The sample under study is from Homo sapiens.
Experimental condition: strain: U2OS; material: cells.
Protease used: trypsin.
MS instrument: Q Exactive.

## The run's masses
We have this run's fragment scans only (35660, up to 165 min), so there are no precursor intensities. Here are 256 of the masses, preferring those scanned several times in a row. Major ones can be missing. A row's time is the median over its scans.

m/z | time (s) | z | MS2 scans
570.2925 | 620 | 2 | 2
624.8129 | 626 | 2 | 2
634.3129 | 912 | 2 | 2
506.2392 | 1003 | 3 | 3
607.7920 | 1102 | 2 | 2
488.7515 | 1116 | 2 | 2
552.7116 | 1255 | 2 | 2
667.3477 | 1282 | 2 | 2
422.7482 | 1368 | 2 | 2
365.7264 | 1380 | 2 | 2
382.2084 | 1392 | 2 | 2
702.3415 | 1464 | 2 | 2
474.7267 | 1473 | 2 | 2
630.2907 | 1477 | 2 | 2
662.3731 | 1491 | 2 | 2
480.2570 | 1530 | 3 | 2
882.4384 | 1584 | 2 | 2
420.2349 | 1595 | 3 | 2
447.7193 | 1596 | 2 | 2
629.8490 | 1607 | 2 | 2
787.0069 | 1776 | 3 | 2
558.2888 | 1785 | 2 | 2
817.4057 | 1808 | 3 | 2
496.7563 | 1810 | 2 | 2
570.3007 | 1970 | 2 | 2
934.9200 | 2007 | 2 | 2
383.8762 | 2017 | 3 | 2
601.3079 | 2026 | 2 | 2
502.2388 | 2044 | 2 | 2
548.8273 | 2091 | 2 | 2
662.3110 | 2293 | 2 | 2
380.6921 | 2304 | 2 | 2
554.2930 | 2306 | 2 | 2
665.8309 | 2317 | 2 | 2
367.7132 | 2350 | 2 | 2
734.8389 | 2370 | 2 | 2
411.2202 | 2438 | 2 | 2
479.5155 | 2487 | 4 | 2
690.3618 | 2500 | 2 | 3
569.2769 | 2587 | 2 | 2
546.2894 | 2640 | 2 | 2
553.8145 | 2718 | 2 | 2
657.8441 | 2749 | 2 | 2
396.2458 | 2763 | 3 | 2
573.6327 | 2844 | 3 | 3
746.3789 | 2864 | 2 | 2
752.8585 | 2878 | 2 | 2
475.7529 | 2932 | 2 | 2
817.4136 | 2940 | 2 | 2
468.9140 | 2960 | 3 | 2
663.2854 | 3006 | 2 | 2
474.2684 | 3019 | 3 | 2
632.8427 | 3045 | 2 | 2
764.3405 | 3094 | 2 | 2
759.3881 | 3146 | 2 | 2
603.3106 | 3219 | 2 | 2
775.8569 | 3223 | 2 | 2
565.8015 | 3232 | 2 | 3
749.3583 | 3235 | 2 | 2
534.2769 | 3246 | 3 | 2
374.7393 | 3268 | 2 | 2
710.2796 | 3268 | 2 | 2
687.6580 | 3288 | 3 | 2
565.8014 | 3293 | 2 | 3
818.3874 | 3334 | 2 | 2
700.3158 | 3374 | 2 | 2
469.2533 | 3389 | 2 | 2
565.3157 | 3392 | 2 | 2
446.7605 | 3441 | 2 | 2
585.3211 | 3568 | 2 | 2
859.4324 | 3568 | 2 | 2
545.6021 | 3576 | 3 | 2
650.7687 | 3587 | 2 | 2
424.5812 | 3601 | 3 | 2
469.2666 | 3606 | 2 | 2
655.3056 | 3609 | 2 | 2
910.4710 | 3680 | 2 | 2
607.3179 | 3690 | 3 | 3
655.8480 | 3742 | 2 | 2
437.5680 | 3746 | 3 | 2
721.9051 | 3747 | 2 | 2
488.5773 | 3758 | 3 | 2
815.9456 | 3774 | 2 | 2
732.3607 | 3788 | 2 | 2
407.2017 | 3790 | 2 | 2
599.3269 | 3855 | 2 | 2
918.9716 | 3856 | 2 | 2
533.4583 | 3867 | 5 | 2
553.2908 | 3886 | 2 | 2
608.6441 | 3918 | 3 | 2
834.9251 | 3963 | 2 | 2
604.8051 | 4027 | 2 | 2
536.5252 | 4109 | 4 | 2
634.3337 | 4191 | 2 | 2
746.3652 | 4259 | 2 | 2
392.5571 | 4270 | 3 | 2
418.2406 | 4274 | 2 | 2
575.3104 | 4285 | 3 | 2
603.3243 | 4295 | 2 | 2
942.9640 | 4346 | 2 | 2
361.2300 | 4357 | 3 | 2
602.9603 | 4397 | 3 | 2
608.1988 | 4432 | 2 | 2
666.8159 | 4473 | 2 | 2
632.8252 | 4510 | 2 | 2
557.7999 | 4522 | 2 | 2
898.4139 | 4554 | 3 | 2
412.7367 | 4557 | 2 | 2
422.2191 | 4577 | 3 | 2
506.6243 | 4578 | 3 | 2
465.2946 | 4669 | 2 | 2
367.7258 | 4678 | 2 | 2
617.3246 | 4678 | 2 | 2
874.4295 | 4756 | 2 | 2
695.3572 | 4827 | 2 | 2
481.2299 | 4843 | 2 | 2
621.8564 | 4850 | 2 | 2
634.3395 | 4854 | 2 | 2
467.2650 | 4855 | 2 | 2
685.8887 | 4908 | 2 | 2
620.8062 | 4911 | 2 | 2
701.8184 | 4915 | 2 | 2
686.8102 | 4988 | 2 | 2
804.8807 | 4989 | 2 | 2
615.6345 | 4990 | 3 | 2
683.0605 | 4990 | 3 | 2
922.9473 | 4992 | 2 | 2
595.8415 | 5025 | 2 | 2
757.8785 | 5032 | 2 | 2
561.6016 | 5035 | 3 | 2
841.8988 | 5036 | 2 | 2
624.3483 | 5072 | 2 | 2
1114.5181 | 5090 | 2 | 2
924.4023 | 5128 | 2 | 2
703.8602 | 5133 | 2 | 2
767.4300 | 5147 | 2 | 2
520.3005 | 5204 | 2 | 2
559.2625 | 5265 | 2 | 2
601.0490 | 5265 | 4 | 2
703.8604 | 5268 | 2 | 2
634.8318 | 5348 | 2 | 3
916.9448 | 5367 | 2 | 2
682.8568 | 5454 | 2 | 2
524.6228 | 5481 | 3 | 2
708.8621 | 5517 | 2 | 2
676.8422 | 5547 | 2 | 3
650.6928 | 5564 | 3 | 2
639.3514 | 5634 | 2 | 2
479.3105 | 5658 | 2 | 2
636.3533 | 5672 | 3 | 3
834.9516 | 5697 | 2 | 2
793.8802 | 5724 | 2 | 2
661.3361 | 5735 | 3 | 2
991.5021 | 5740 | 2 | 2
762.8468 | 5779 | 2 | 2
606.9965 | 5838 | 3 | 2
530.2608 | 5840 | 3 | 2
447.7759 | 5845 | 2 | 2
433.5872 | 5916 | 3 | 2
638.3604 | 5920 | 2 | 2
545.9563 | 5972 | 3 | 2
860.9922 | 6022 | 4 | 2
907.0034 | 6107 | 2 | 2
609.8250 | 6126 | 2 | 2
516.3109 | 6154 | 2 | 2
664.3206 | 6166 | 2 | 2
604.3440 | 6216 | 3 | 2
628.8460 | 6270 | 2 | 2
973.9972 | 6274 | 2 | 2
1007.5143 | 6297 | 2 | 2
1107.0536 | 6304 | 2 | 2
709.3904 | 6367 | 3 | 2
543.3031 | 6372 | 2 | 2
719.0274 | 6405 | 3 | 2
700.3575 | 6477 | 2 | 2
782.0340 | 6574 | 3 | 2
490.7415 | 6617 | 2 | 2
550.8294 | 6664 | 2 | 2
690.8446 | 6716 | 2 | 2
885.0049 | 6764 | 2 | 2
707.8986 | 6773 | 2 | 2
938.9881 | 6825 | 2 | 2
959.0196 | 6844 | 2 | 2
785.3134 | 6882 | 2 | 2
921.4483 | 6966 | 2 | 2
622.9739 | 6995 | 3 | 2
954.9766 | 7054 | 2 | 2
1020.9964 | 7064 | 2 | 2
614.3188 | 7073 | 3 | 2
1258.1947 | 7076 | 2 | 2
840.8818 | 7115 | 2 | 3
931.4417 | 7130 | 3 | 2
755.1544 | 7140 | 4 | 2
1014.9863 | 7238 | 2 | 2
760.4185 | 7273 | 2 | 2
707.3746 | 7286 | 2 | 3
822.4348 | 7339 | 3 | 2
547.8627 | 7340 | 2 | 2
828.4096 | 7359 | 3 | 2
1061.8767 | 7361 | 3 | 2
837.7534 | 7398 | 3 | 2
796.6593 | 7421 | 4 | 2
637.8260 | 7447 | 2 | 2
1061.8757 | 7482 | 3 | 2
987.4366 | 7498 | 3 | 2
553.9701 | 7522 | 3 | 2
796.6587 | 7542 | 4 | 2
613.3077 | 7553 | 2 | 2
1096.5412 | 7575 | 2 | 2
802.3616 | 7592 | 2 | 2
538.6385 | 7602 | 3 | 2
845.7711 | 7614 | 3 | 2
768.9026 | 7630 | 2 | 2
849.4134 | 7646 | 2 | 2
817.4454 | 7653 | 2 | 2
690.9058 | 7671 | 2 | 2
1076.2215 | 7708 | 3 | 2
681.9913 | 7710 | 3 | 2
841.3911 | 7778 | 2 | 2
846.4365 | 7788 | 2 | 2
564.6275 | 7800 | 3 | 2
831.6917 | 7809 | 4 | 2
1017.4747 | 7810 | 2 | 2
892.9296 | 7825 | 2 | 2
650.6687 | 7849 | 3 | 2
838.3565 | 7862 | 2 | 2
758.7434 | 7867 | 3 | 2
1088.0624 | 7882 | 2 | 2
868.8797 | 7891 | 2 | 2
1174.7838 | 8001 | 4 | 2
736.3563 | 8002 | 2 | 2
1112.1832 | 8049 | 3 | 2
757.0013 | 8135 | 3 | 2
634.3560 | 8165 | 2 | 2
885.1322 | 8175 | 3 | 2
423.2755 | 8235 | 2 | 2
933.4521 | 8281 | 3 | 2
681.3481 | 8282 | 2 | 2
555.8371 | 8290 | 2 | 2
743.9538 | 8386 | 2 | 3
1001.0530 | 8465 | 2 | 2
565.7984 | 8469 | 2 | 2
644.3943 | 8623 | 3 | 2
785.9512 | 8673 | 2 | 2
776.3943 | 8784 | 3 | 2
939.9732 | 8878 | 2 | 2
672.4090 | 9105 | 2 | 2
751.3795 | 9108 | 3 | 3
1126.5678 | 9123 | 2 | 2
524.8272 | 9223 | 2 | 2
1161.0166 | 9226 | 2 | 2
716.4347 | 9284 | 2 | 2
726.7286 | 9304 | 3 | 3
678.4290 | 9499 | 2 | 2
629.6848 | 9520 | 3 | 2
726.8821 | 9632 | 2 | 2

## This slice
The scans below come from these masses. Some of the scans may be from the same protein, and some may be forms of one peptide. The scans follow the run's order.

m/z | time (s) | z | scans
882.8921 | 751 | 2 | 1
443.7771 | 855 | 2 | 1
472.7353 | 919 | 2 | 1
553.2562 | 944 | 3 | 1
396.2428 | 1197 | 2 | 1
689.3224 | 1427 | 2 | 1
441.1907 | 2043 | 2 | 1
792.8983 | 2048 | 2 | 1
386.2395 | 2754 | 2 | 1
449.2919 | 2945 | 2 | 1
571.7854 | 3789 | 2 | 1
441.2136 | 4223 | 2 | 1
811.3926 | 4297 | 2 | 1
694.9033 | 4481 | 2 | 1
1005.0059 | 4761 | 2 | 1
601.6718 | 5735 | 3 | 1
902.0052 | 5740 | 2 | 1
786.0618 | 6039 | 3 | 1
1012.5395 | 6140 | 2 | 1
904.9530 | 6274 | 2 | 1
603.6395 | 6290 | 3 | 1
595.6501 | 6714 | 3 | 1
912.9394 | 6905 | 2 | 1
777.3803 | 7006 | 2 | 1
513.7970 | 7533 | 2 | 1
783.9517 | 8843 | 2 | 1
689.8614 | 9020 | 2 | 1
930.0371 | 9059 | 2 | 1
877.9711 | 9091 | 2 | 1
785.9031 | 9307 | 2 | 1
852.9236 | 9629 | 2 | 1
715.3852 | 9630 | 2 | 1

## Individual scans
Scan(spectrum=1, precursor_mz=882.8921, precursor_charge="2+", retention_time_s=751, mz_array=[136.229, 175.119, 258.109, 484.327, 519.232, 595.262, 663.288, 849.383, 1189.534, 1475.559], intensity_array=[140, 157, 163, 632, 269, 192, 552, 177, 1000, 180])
Hits:
1) TSSVSNPQDSVGSPC[Carbamidomethyl]SR	strong, 90%
Marked peaks: {"y1": 175.119, "y4": 519.232, "y6": 663.288, "y8": 849.383, "y11": 1189.534, "y11^2": 595.262, "b3-H2O": 258.109}

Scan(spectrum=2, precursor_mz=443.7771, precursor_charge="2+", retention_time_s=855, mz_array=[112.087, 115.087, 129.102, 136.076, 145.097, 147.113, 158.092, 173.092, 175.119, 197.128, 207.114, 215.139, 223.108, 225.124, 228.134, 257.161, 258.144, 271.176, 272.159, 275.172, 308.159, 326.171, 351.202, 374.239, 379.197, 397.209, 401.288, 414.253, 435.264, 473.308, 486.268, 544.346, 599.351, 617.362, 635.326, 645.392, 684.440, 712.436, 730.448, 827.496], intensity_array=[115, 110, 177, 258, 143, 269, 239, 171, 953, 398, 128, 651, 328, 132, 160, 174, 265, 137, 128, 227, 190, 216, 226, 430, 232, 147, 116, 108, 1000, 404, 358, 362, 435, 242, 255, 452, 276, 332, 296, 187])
Hits:
1) RLSELLR	very strong, 99%
Marked peaks: {"y1": 175.119, "y3": 401.288, "y5": 617.362, "y6": 730.448, "b4": 486.268, "b5": 599.351, "b6": 712.436, "y1-NH3": 158.092, "y2-NH3": 271.176, "a6": 684.440, "p-NH3^2": 435.264, "imm R-NH3": 112.087}
Likely also present: ELTAVVQK/2 at m/z 444.26, with y1 147.113, y2 275.172, y3 374.239, y4 473.308, y5 544.346, y6 645.392

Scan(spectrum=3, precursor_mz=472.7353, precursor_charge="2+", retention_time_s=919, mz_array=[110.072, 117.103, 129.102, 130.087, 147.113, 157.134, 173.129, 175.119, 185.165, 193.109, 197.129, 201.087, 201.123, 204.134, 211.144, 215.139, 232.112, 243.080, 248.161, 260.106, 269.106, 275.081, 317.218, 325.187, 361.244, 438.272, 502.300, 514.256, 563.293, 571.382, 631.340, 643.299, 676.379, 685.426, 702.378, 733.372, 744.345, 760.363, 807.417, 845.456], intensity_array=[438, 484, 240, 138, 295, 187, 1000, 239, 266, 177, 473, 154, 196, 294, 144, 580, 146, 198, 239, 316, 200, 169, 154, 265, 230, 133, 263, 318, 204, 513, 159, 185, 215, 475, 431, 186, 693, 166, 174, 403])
Hits:
1) SITEAMHR	very strong, 98%
Marked peaks: {"y1": 175.119, "y4": 514.256, "y5": 643.299, "y6": 744.345, "b2": 201.123, "a2": 173.129, "imm H": 110.072}

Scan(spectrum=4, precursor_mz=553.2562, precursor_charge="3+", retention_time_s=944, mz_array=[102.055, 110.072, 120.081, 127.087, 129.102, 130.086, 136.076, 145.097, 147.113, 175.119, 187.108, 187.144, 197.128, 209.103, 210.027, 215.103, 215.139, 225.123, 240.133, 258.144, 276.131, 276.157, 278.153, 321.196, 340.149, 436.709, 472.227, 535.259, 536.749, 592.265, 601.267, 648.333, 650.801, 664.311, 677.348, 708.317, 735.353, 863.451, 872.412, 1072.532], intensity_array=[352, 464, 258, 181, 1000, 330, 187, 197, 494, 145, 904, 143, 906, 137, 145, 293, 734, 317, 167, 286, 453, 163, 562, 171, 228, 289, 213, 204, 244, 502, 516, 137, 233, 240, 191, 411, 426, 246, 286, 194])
Hits:
1) ELDVEEAHAASTEEK	very strong, 99%
Marked peaks: {"y1": 147.113, "y2": 276.157, "y6": 664.311, "y7": 735.353, "y8": 872.412, "y8^2": 436.709, "y9^2": 472.227, "y10^2": 536.749, "y11^2": 601.267, "y12^2": 650.801, "y13^2": 708.317, "y1-H2O": 129.102, "y1-NH3": 130.086, "y2-H2O": 258.144, "y11-H2O^2": 592.265, "b2-H2O": 225.123, "b3-H2O": 340.149, "a1": 102.055, "a2": 215.139, "int(DV-CO)": 187.108, "int(AH)": 209.103, "int(DV)": 215.103, "imm H": 110.072}

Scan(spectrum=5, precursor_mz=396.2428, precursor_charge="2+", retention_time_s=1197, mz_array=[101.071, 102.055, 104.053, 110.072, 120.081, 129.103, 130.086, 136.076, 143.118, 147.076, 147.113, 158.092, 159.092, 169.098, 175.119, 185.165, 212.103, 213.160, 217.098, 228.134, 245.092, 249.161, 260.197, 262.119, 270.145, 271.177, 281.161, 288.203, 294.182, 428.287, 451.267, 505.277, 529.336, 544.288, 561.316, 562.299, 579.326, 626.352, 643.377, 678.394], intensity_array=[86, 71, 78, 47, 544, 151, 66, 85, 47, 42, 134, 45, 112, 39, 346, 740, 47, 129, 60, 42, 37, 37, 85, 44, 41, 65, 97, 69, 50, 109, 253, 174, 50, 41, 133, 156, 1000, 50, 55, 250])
Hits:
1) INKAAFK	moderate, 70%
2) anything else	very weak, 30%
Marked peaks: {"y1": 147.113, "y2": 294.182, "y6": 678.394, "b2": 228.134, "y1-H2O": 129.103, "y1-NH3": 130.086, "imm F": 120.081}

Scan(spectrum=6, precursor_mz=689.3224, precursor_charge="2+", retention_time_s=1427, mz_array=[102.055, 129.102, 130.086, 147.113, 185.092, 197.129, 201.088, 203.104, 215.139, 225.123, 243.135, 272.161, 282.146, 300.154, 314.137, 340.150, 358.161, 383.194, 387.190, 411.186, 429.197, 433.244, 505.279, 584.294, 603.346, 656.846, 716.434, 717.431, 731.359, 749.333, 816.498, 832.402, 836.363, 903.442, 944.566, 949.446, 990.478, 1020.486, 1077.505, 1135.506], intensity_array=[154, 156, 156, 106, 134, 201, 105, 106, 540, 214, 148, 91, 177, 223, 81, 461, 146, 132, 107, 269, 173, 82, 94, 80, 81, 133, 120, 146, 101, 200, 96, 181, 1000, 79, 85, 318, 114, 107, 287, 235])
Hits:
1) ELDAISTNEEEK	very strong, 99%
Marked peaks: {"y1": 147.113, "y6": 749.333, "y7": 836.363, "y8": 949.446, "y9": 1020.486, "y10": 1135.506, "b2": 243.135, "b3": 358.161, "b4": 429.197, "y1-H2O": 129.102, "y1-NH3": 130.086, "y3-H2O": 387.190, "b2-H2O": 225.123, "b3-H2O": 340.150, "b4-H2O": 411.186, "a1": 102.055, "a2": 215.139, "int(AIS)": 272.161, "int(LDA)": 300.154}

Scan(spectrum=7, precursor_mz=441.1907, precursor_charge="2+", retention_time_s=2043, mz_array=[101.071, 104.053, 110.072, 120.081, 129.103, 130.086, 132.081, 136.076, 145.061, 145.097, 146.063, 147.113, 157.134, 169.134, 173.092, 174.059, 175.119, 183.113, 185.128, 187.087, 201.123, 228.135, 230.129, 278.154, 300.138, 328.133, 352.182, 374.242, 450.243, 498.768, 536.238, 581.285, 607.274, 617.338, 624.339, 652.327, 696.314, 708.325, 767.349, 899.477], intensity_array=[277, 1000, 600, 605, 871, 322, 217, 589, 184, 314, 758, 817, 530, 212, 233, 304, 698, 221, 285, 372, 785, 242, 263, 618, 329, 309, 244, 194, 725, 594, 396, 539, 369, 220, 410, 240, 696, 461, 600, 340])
Hits:
1) [Acetyl]-MTAEEMK	very strong, 99%
Marked peaks: {"y1": 147.113, "y2": 278.154, "y4": 536.238, "y5": 607.274, "y6": 708.325, "b1": 174.059, "y1-H2O": 129.103, "y1-NH3": 130.086, "b3-H2O": 328.133, "a1": 146.063, "imm M": 104.053}

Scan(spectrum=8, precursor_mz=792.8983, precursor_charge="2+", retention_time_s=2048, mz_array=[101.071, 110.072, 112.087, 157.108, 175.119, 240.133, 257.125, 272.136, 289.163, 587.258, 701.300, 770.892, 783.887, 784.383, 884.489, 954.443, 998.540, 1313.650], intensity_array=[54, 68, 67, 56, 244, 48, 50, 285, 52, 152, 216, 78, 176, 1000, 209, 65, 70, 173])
Hits:
1) RDWENPGVTQLNR	very strong, 99%
Marked peaks: {"y1": 175.119, "y2": 289.163, "y8": 884.489, "y9": 998.540, "y11": 1313.650, "b2": 272.136, "b4": 587.258, "b5": 701.300, "b8": 954.443, "y1-H2O": 157.108, "p-H2O^2": 783.887, "p-NH3^2": 784.383, "imm Q": 101.071, "imm R-NH3": 112.087}

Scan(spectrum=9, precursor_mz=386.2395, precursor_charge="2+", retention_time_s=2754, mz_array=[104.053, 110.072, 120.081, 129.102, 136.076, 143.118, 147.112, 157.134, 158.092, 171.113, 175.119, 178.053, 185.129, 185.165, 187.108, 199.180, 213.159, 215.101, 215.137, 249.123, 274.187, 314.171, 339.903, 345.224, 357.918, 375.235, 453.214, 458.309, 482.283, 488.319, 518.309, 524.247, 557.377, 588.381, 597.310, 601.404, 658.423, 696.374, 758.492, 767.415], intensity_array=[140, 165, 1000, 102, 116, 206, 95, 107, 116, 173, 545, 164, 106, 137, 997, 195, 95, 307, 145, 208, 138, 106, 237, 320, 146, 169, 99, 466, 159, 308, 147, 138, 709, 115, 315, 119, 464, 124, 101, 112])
Hits:
1) DVVILGR	strong, 95%
Marked peaks: {"y1": 175.119, "y3": 345.224, "y4": 458.309, "y5": 557.377, "b2": 215.101, "b3": 314.171, "y1-NH3": 158.092, "a2": 187.108}

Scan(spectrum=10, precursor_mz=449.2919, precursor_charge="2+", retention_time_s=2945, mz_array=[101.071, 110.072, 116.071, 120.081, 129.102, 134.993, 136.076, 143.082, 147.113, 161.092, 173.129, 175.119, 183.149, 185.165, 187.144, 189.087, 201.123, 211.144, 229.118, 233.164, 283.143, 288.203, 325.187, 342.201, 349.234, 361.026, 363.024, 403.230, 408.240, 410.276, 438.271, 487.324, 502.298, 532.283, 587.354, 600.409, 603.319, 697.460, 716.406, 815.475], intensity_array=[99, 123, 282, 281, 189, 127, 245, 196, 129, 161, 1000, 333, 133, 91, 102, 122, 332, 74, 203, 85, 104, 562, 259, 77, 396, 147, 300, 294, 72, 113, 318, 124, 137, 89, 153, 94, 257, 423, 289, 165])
Hits:
1) TVPINLIK	very strong, 99%
Marked peaks: {"y1": 147.113, "y4": 487.324, "y5": 600.409, "y6": 697.460, "y6^2": 349.234, "b2": 201.123, "y1-H2O": 129.102, "a2": 173.129, "int(PIN)": 325.187, "int(PINL)": 438.271}

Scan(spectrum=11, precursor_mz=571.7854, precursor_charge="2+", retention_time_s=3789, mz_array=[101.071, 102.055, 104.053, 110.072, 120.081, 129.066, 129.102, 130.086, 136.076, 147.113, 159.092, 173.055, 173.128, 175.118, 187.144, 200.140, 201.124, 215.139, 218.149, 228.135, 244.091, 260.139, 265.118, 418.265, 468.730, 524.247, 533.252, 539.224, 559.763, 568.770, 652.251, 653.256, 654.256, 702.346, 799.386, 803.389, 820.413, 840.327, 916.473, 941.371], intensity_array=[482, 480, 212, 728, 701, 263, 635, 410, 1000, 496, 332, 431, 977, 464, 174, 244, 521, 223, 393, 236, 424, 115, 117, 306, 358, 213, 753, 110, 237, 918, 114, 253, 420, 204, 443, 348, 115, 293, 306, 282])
Hits: unknown

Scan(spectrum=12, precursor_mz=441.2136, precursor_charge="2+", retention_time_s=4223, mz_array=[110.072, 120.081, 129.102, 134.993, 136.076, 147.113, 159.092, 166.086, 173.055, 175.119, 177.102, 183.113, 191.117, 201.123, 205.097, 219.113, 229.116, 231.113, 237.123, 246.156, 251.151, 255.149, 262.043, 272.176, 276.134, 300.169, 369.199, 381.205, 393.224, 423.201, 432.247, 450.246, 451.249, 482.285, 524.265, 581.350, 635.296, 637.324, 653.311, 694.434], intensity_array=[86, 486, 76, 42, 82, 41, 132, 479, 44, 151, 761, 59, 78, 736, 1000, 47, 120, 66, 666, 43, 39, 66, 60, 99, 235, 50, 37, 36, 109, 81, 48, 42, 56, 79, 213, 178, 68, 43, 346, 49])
Hits:
1) DLEMFAR	very strong, 99%
Marked peaks: {"y1": 175.119, "y2": 246.156, "y3": 393.224, "y4": 524.265, "y5": 653.311, "b2": 229.116, "y5-H2O": 635.296, "a2": 201.123, "imm F": 120.081}

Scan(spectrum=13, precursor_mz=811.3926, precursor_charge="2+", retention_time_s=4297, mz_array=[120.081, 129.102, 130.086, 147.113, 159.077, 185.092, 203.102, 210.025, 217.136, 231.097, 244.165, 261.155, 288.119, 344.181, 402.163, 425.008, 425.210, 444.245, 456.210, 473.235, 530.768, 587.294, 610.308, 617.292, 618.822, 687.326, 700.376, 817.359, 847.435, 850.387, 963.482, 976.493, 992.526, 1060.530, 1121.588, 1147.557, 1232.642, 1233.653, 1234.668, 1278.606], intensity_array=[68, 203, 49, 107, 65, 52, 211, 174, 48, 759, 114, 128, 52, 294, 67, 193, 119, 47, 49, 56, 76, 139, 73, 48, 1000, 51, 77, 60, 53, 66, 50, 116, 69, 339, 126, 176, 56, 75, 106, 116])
Hits:
1) TEIMSPLYQDEAPK	very strong, 99%
Marked peaks: {"y1": 147.113, "y2": 244.165, "y4": 444.245, "y6": 687.326, "y7": 850.387, "y8": 963.482, "y9": 1060.530, "y9^2": 530.768, "y10": 1147.557, "y11": 1278.606, "b2": 231.097, "b3": 344.181, "y1-H2O": 129.102, "y1-NH3": 130.086, "y8-H2O^2": 473.235, "a2": 203.102, "int(SP)": 185.092, "int(PLYQD)": 617.292}

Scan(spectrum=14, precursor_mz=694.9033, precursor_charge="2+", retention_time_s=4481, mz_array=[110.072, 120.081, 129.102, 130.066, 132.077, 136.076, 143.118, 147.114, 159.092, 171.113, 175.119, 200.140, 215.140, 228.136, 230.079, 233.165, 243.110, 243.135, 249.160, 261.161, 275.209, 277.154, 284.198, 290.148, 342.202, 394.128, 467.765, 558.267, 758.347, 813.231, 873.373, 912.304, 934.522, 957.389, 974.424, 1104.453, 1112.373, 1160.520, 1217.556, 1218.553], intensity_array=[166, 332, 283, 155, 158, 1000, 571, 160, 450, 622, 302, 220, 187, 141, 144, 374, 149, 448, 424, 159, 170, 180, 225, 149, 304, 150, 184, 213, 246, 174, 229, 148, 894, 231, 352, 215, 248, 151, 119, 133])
Hits:
1) ELVIPLIQNGHR	strong, 90%
Marked peaks: {"y1": 175.119, "y8": 934.522, "y8^2": 467.765, "b2": 243.135, "b3": 342.202, "a2": 215.140, "imm H": 110.072}

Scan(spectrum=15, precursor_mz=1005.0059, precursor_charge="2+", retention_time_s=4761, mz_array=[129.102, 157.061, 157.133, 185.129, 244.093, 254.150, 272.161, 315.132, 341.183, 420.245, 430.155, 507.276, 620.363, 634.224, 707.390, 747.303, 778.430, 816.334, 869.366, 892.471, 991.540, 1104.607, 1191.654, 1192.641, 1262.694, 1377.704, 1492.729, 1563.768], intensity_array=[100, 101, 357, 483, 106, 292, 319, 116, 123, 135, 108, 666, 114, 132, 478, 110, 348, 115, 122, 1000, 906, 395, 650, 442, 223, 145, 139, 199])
Hits:
1) ALSSSADDASLVNASISSSVK	very strong, 99%
Marked peaks: {"y4": 420.245, "y5": 507.276, "y6": 620.363, "y7": 707.390, "y8": 778.430, "y9": 892.471, "y10": 991.540, "y11": 1104.607, "y12": 1191.654, "y13": 1262.694, "y14": 1377.704, "y15": 1492.729, "y16": 1563.768, "b2": 185.129, "b3": 272.161, "b8": 747.303, "y1-H2O": 129.102, "b3-H2O": 254.150, "b4-H2O": 341.183, "a2": 157.133}

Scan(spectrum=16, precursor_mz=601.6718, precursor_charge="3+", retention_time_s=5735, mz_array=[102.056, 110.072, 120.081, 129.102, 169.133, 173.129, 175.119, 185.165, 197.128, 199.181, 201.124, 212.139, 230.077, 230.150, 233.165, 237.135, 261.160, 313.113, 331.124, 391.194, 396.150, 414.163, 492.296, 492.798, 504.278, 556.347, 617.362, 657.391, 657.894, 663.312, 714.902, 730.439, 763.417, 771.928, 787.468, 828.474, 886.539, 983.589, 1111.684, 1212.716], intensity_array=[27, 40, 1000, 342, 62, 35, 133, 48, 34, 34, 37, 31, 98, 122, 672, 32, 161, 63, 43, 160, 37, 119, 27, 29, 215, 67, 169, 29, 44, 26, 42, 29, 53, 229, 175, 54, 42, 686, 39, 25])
Hits:
1) FLNDTTKPVGLLLSER	very strong, 99%
Marked peaks: {"y1": 175.119, "y3": 391.194, "y4": 504.278, "y5": 617.362, "y6": 730.439, "y7": 787.468, "y8": 886.539, "y9": 983.589, "y9^2": 492.296, "y10": 1111.684, "y10^2": 556.347, "y12^2": 657.391, "y13^2": 714.902, "y14^2": 771.928, "y15^2": 828.474, "b2": 261.160, "y14-NH3^2": 763.417, "a2": 233.165, "int(PV-CO)": 169.133, "int(LS-CO)": 173.129, "int(PV)": 197.128, "int(LS)": 201.124, "int(TK-H2O)": 212.139, "int(ND)": 230.077, "int(TK)": 230.150, "int(NDT-H2O)": 313.113, "int(NDT)": 331.124, "imm E": 102.056, "imm F": 120.081, "y9^2+i": 492.798, "y12^2+i": 657.894}

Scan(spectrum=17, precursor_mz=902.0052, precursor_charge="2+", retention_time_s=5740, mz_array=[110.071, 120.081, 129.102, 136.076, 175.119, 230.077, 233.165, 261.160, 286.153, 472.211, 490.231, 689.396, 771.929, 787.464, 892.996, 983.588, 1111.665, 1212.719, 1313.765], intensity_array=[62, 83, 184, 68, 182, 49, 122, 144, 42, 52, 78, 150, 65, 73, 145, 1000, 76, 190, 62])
The same neutral mass as scan 16, at another charge and at about the same time. The peaks in common include scan 16's b2, y1, y7, y9, y10 and y14^2.
Hits:
1) FLNDTTKPVGLLLSER	strong, 90%
Marked peaks: {"y1": 175.119, "y7": 787.464, "y9": 983.588, "y10": 1111.665, "y11": 1212.719, "y12": 1313.765, "y14^2": 771.929, "b2": 261.160, "b4": 490.231, "y2-H2O": 286.153, "b4-H2O": 472.211, "a2": 233.165, "p-H2O^2": 892.996, "int(ND)": 230.077, "imm F": 120.081}

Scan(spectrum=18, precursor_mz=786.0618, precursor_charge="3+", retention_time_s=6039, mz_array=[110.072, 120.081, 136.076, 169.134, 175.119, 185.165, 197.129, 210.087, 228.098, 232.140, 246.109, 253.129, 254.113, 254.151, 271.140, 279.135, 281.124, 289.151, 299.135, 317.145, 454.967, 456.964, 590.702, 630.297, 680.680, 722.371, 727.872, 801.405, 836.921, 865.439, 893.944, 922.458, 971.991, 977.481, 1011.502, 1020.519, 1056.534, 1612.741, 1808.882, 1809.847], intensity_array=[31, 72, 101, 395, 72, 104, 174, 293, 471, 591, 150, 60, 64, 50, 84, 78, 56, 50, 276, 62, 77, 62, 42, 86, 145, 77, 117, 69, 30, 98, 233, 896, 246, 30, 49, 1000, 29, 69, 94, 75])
Hits:
1) GSTAPVGGGAFPTIVEREPWDGR	very strong, 99%
Marked peaks: {"y1": 175.119, "y2": 232.140, "y5": 630.297, "y12^2": 727.872, "y13^2": 801.405, "y14^2": 836.921, "y15^2": 865.439, "y16^2": 893.944, "y17^2": 922.458, "y18^2": 971.991, "y19^2": 1020.519, "b3": 246.109, "b4": 317.145, "y19-H2O^2": 1011.502, "b3-H2O": 228.098, "b4-H2O": 299.135, "a4": 289.151, "int(PV-CO)": 169.134, "int(PV)": 197.129, "int(PVG)": 254.151, "int(VGGG)": 271.140, "imm F": 120.081}

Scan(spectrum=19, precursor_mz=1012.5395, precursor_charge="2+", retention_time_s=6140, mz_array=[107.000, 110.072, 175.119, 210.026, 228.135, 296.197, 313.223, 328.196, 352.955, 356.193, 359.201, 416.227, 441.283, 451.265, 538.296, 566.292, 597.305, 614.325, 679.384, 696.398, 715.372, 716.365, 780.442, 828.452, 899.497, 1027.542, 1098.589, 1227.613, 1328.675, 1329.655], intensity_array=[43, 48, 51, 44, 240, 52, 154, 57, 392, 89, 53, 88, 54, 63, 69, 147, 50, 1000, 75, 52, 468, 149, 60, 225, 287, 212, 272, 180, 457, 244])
Hits:
1) GLGLGANLTEAQALTPTGPSR	very strong, 99%
Marked peaks: {"y1": 175.119, "y3": 359.201, "y4": 416.227, "y6": 614.325, "y7": 715.372, "y8": 828.452, "y9": 899.497, "y10": 1027.542, "y11": 1098.589, "y12": 1227.613, "y13": 1328.675, "b3": 228.135, "b8": 696.398, "y6-NH3": 597.305, "b6-H2O": 451.265, "b7-NH3": 566.292, "b8-NH3": 679.384, "int(LGAN)": 356.193}

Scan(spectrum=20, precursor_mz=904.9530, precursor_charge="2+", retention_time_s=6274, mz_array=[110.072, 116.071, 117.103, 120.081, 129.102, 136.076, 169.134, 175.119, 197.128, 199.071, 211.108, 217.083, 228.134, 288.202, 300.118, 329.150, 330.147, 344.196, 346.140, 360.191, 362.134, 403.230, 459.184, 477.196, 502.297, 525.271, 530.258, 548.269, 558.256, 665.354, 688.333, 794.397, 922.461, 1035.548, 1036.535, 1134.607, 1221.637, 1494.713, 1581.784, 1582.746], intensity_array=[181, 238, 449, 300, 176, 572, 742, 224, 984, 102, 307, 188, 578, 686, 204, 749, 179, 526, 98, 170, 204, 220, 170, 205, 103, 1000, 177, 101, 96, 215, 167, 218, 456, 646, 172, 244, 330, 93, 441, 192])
Hits:
1) VQSGSESVIQEYVDLR	very strong, 99%
Marked peaks: {"y1": 175.119, "y2": 288.202, "y3": 403.230, "y4": 502.297, "y5": 665.354, "y6": 794.397, "y7": 922.461, "y8": 1035.548, "y9": 1134.607, "y10": 1221.637, "y14": 1581.784, "b2": 228.134, "b2-NH3": 211.108, "imm Y": 136.076}

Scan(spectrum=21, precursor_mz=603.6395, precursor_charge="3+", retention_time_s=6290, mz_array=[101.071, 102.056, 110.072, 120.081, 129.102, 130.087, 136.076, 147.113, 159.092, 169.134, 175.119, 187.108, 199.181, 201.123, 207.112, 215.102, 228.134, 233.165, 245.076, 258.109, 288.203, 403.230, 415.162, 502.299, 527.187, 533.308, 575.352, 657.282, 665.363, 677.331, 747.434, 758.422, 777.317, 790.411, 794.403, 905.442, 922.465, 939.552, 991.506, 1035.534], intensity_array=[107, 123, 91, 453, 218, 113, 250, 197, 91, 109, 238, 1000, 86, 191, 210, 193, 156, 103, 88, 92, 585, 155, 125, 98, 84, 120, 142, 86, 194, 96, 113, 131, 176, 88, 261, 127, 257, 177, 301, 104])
The same neutral mass as scan 20, at another charge and at about the same time. The peaks in common include scan 20's b2, y1, y2, y3, y4, y5, y6 and y7.
Hits:
1) VQSGSESVIQEYVDLR	very strong, 99%
Marked peaks: {"y1": 175.119, "y2": 288.203, "y3": 403.230, "y4": 502.299, "y5": 665.363, "y6": 794.403, "y7": 922.465, "b2": 228.134, "y7-NH3": 905.442, "b7-H2O": 657.282, "imm Q": 101.071, "imm E": 102.056, "imm Y": 136.076}

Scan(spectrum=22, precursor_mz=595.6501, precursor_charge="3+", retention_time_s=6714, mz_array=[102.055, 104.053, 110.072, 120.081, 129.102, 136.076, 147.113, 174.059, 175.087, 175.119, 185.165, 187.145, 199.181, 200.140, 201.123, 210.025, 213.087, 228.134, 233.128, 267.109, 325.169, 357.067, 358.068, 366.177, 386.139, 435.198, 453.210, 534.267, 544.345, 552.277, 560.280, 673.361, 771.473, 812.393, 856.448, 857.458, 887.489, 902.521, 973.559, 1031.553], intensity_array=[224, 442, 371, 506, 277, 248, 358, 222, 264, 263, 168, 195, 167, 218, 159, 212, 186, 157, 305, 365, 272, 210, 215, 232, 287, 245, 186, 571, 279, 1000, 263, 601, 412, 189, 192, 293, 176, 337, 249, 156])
Hits:
1) HEVSVPYAMNLLNGIK	very strong, 99%
Marked peaks: {"y1": 147.113, "y5": 544.345, "y7": 771.473, "y8": 902.521, "b2": 267.109, "b3": 366.177, "b4": 453.210, "b5": 552.277, "b6^2": 325.169, "b7": 812.393, "y1-H2O": 129.102, "b4-H2O": 435.198, "b5-H2O": 534.267, "int(NL-CO)": 200.140, "int(NL)": 228.134, "imm E": 102.055, "imm M": 104.053, "imm H": 110.072, "imm Y": 136.076}

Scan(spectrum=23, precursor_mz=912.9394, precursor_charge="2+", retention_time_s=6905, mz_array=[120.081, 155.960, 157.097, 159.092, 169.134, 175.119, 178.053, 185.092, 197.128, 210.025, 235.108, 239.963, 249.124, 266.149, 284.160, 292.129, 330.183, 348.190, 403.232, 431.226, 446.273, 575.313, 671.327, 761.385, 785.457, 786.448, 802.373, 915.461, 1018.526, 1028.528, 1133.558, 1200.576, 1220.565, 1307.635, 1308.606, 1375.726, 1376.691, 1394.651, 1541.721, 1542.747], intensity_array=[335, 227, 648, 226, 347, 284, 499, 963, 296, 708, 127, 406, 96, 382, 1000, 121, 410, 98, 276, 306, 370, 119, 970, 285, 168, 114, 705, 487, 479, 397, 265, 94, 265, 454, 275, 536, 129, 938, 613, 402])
Hits:
1) SPVFSSSDGSLWETVAR	very strong, 99%
Marked peaks: {"y1": 175.119, "y4": 446.273, "y5": 575.313, "y6": 761.385, "y9": 1018.526, "y10": 1133.558, "y12": 1307.635, "y13": 1394.651, "y14": 1541.721, "b2": 185.092, "b3": 284.160, "b4": 431.226, "b3-H2O": 266.149, "a2": 157.097, "a4": 403.232, "int(PV-CO)": 169.134, "int(PV)": 197.128, "int(FS)": 235.108, "imm F": 120.081, "imm W": 159.092}

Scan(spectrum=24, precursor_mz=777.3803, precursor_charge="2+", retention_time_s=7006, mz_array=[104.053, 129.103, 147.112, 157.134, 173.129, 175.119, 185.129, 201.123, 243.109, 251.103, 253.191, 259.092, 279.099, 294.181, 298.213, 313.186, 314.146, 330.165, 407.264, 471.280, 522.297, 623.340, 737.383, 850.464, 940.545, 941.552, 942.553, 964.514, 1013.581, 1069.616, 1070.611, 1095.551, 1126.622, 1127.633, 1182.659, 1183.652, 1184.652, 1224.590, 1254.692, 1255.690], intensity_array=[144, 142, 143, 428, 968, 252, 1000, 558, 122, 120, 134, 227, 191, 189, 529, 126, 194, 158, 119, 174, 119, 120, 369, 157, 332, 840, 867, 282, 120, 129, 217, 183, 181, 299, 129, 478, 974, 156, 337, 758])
Hits:
1) SLEEMNINTDIFK	very strong, 99%
Marked peaks: {"y1": 147.112, "y2": 294.181, "y3": 407.264, "y4": 522.297, "y5": 623.340, "y6": 737.383, "y7": 850.464, "y8": 964.514, "y9": 1095.551, "y10": 1224.590, "b2": 201.123, "b3": 330.165, "y1-H2O": 129.103, "a2": 173.129, "imm M": 104.053}

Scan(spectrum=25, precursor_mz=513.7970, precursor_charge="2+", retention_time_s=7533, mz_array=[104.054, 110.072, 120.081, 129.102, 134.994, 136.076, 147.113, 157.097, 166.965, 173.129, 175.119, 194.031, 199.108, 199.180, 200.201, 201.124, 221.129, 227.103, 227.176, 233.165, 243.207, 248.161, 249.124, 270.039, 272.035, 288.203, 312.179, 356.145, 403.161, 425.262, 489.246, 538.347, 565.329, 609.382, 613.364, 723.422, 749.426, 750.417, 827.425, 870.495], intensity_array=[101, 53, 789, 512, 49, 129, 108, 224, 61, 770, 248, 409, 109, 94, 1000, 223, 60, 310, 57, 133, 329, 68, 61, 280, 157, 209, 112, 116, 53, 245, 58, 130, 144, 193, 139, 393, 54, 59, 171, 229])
Hits:
1) [Carbamyl]-LFNAIIHR	strong, 90%
Marked peaks: {"y1": 175.119, "y2": 312.179, "y3": 425.262, "y4": 538.347, "y5": 609.382, "y6": 723.422, "y7": 870.495, "b1": 157.097, "b4": 489.246, "a1": 129.102, "imm H": 110.072, "imm F": 120.081}

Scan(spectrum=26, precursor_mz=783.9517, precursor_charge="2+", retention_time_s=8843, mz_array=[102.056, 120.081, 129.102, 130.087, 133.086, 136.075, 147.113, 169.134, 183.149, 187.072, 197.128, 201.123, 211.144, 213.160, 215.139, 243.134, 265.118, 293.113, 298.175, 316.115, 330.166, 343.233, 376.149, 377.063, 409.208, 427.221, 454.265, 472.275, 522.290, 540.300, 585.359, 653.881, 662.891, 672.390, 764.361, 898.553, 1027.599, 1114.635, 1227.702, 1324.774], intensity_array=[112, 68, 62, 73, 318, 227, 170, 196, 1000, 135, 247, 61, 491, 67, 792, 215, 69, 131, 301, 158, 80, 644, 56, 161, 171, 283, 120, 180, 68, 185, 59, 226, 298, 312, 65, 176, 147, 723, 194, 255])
Hits:
1) EIPLSEILSLEPVK	very strong, 99%
Marked peaks: {"y1": 147.113, "y3": 343.233, "y4": 472.275, "y5": 585.359, "y6": 672.390, "y8": 898.553, "y9": 1027.599, "y10": 1114.635, "y11": 1227.702, "y12": 1324.774, "y12^2": 662.891, "b2": 243.134, "b5": 540.300, "y1-H2O": 129.102, "y1-NH3": 130.087, "y4-H2O": 454.265, "y12-H2O^2": 653.881, "b5-H2O": 522.290, "a1": 102.056, "a2": 215.139, "int(PV-CO)": 169.134, "int(IP-CO)": 183.149, "int(PV)": 197.128, "int(LS)": 201.123, "int(IP)": 211.144, "int(PLS)": 298.175, "int(LSE)": 330.166, "int(PLSE)": 427.221}

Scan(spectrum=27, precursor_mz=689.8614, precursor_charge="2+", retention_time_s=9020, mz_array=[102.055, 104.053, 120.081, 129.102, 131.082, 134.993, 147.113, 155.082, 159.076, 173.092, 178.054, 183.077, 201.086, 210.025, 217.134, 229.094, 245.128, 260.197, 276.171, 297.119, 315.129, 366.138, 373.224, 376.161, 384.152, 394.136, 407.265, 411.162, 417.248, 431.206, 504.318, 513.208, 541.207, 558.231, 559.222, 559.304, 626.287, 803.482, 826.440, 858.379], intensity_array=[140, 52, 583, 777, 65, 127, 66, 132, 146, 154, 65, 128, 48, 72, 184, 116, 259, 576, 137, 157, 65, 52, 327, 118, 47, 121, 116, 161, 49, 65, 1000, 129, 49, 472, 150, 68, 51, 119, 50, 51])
Hits:
1) EANNFLWPFKL	very strong, 99%
Marked peaks: {"y2": 260.197, "y3": 407.265, "y4": 504.318, "y6": 803.482, "b2": 201.086, "b3": 315.129, "b2-H2O": 183.077, "b3-H2O": 297.119, "b4-H2O": 411.162, "b5-H2O": 558.231, "b7-NH3": 858.379, "a1": 102.055, "a2": 173.092, "int(PF-CO)": 217.134, "int(NN)": 229.094, "int(PF)": 245.128, "int(FK)": 276.171, "int(PFK)": 373.224, "int(NNF)": 376.161, "int(WPF)": 431.206, "int(WPFK)": 559.304, "imm F": 120.081}

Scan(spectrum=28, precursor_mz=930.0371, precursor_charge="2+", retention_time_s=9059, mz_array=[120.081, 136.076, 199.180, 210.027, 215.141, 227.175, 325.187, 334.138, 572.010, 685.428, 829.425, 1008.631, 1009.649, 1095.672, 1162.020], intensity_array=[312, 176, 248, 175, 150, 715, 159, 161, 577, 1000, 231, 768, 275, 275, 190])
Hits:
1) LLFGEGFSPLLPVQTIK	strong, 90%
Marked peaks: {"y6": 685.428, "y9": 1008.631, "y10": 1095.672, "b2": 227.175, "a2": 199.180, "int(TI)": 215.141, "int(PVQ)": 325.187, "int(FGE)": 334.138, "imm F": 120.081}

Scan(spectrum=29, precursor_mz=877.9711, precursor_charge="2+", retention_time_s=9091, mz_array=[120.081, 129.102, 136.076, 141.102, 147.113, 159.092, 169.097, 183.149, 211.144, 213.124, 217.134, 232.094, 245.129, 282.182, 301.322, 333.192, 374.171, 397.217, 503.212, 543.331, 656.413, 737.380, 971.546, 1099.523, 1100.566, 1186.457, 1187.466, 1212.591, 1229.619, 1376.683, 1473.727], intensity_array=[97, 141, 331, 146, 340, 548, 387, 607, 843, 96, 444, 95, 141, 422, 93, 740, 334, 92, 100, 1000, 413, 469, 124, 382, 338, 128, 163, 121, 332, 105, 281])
Hits:
1) LPAPFEESLDLPLWK	very strong, 98%
Marked peaks: {"y1": 147.113, "y2": 333.192, "y4": 543.331, "y5": 656.413, "y8": 971.546, "y10": 1229.619, "y11": 1376.683, "y12^2": 737.380, "b2": 211.144, "b3": 282.182, "b10": 1099.523, "b11": 1212.591, "y1-H2O": 129.102, "a2": 183.149, "int(PA-CO)": 141.102, "int(PA)": 169.097, "int(PF-CO)": 217.134, "int(PF)": 245.129, "int(PFE)": 374.171, "int(PFEE)": 503.212, "imm F": 120.081, "imm W": 159.092}

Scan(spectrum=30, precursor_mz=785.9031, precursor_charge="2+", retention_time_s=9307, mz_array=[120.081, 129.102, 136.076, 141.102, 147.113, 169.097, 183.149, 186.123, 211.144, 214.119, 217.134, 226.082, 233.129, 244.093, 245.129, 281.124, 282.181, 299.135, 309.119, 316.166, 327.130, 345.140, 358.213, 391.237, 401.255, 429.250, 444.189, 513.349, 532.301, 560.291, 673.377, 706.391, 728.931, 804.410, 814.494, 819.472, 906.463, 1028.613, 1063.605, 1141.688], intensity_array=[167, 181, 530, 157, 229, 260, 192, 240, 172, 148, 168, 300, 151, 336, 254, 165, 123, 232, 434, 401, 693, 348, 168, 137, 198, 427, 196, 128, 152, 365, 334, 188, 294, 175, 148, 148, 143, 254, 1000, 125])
Hits:
1) ENTYPFLAMIMLK	very strong, 99%
Marked peaks: {"y1": 147.113, "y3": 391.237, "y6": 706.391, "y7": 819.472, "y9": 1063.605, "y9^2": 532.301, "b2": 244.093, "b3": 345.140, "y1-H2O": 129.102, "b2-H2O": 226.082, "b3-H2O": 327.130, "int(PF-CO)": 217.134, "int(PF)": 245.129, "int(LAM)": 316.166, "int(PFL)": 358.213, "int(PFLA)": 429.250, "int(PFLAM)": 560.291, "int(PFLAMI)": 673.377, "imm F": 120.081, "imm Y": 136.076}

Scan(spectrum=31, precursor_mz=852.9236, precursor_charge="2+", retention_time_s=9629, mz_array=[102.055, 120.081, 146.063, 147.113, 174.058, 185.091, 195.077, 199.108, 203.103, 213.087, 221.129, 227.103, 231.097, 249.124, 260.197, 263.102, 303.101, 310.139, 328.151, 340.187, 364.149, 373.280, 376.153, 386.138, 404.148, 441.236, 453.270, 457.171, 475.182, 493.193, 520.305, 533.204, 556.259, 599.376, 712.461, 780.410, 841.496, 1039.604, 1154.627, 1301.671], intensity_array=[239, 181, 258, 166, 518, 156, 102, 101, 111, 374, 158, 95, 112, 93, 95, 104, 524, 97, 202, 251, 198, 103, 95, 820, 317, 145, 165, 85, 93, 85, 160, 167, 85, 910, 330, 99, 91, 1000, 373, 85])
Hits:
1) [Acetyl]-METFDPTELPELLK	very strong, 99%
Marked peaks: {"y1": 147.113, "y2": 260.197, "y3": 373.280, "y5": 599.376, "y6": 712.461, "y7": 841.496, "y9": 1039.604, "y9^2": 520.305, "y10": 1154.627, "b1": 174.058, "b2": 303.101, "b3": 404.148, "b3-H2O": 386.138, "b4-H2O": 533.204, "a1": 146.063, "a3": 376.153, "int(DP-CO)": 185.091, "int(PT)": 199.108, "int(ET-CO)": 203.103, "int(DP)": 213.087, "int(TF-CO)": 221.129, "int(PE)": 227.103, "int(ET)": 231.097, "int(TF)": 249.124, "int(FD)": 263.102, "int(PTE-H2O)": 310.139, "int(PTE)": 328.151, "int(ELP)": 340.187, "int(TFD)": 364.149, "int(PTEL)": 441.236, "int(LPEL)": 453.270, "int(ETFD)": 493.193, "imm E": 102.055, "imm F": 120.081}

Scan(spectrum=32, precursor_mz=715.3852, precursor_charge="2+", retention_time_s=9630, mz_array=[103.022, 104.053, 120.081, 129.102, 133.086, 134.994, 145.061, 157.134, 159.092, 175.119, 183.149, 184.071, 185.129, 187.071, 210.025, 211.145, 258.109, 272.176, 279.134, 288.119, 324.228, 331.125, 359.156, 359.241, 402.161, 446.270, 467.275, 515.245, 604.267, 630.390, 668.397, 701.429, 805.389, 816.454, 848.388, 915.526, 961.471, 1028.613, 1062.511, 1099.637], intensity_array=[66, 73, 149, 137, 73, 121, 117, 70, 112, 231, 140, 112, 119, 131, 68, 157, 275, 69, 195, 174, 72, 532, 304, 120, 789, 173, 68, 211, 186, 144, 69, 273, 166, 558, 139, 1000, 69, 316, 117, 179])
Hits:
1) [Carbamyl]-TGEAIVDAALSALR	strong, 90%
Marked peaks: {"y1": 175.119, "y3": 359.241, "y4": 446.270, "y6": 630.390, "y7": 701.429, "y8": 816.454, "y9": 915.526, "y10": 1028.613, "y11": 1099.637, "b1": 145.061, "b3": 331.125, "b4": 402.161, "b5": 515.245, "b2-H2O": 184.071, "int(AI-CO)": 157.134, "int(AI)": 185.129, "int(GE)": 187.071, "int(GEA)": 258.109}

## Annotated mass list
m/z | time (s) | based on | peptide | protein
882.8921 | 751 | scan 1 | TSSVSNPQDSVGSPC[Carbamidomethyl]SR | PXN
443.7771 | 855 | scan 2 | RLSELLR | HSP90AB1 (or a close relative)
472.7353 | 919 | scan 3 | SITEAMHR | PLEC
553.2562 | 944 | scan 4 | ELDVEEAHAASTEEK | DCPS
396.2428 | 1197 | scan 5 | INKAAFK (uncertain) | -
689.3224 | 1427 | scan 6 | ELDAISTNEEEK | PRIM1
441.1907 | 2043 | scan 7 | [Acetyl]-MTAEEMK | FKBP4
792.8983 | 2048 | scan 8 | RDWENPGVTQLNR | lacZ
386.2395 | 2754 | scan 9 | DVVILGR | OGA
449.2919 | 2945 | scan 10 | TVPINLIK | GSTZ1
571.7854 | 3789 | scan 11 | unassigned | -
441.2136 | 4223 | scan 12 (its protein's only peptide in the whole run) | DLEMFAR | CENPS (rests on one peptide)
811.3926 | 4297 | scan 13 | TEIMSPLYQDEAPK | FTSJ3
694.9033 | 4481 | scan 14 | ELVIPLIQNGHR | GPKOW
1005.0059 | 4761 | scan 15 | ALSSSADDASLVNASISSSVK | ANLN
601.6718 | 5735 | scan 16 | FLNDTTKPVGLLLSER | BCCIP
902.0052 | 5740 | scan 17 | FLNDTTKPVGLLLSER | BCCIP
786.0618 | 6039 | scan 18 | GSTAPVGGGAFPTIVEREPWDGR | PDIA6
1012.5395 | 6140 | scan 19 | GLGLGANLTEAQALTPTGPSR | GPKOW
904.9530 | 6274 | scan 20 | VQSGSESVIQEYVDLR | PLEC
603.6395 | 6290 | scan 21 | VQSGSESVIQEYVDLR | PLEC
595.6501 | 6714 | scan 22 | HEVSVPYAMNLLNGIK | RBM7
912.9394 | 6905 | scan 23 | SPVFSSSDGSLWETVAR | BRAT1
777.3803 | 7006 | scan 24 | SLEEMNINTDIFK | IKBIP
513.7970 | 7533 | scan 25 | [Carbamyl]-LFNAIIHR | PLEC
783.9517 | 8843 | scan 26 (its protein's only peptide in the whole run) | EIPLSEILSLEPVK | PRKD1 (rests on one peptide)
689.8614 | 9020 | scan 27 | EANNFLWPFKL | RPL7
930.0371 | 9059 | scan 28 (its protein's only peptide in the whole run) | LLFGEGFSPLLPVQTIK | FOXM1 (rests on one peptide)
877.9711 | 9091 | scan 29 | LPAPFEESLDLPLWK | PARP14
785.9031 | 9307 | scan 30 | ENTYPFLAMIMLK | FAF2
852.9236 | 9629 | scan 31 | [Acetyl]-METFDPTELPELLK | PRIM1
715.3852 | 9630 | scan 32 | [Carbamyl]-TGEAIVDAALSALR | PDIA6

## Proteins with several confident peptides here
- Scans 3, 20, 21 and 25: 3 peptides of Plectin (PLEC, Q15149). These scans cover residues 329-336, 1442-1457 and 4430-4437 of its 4684 residues.
- Scans 6 and 31: 2 peptides of DNA primase small subunit (PRIM1, P49642). These scans cover residues 1-14 and 356-367 of its 420 residues.
- Scans 14 and 19: 2 peptides of G-patch domain and KOW motifs-containing protein (GPKOW, Q92917). These scans cover residues 68-79 and 202-222 of its 476 residues.
- Scans 18 and 32: 2 peptides of Protein disulfide-isomerase A6 (PDIA6, Q15084). These scans cover residues 119-132 and 393-415 of its 440 residues.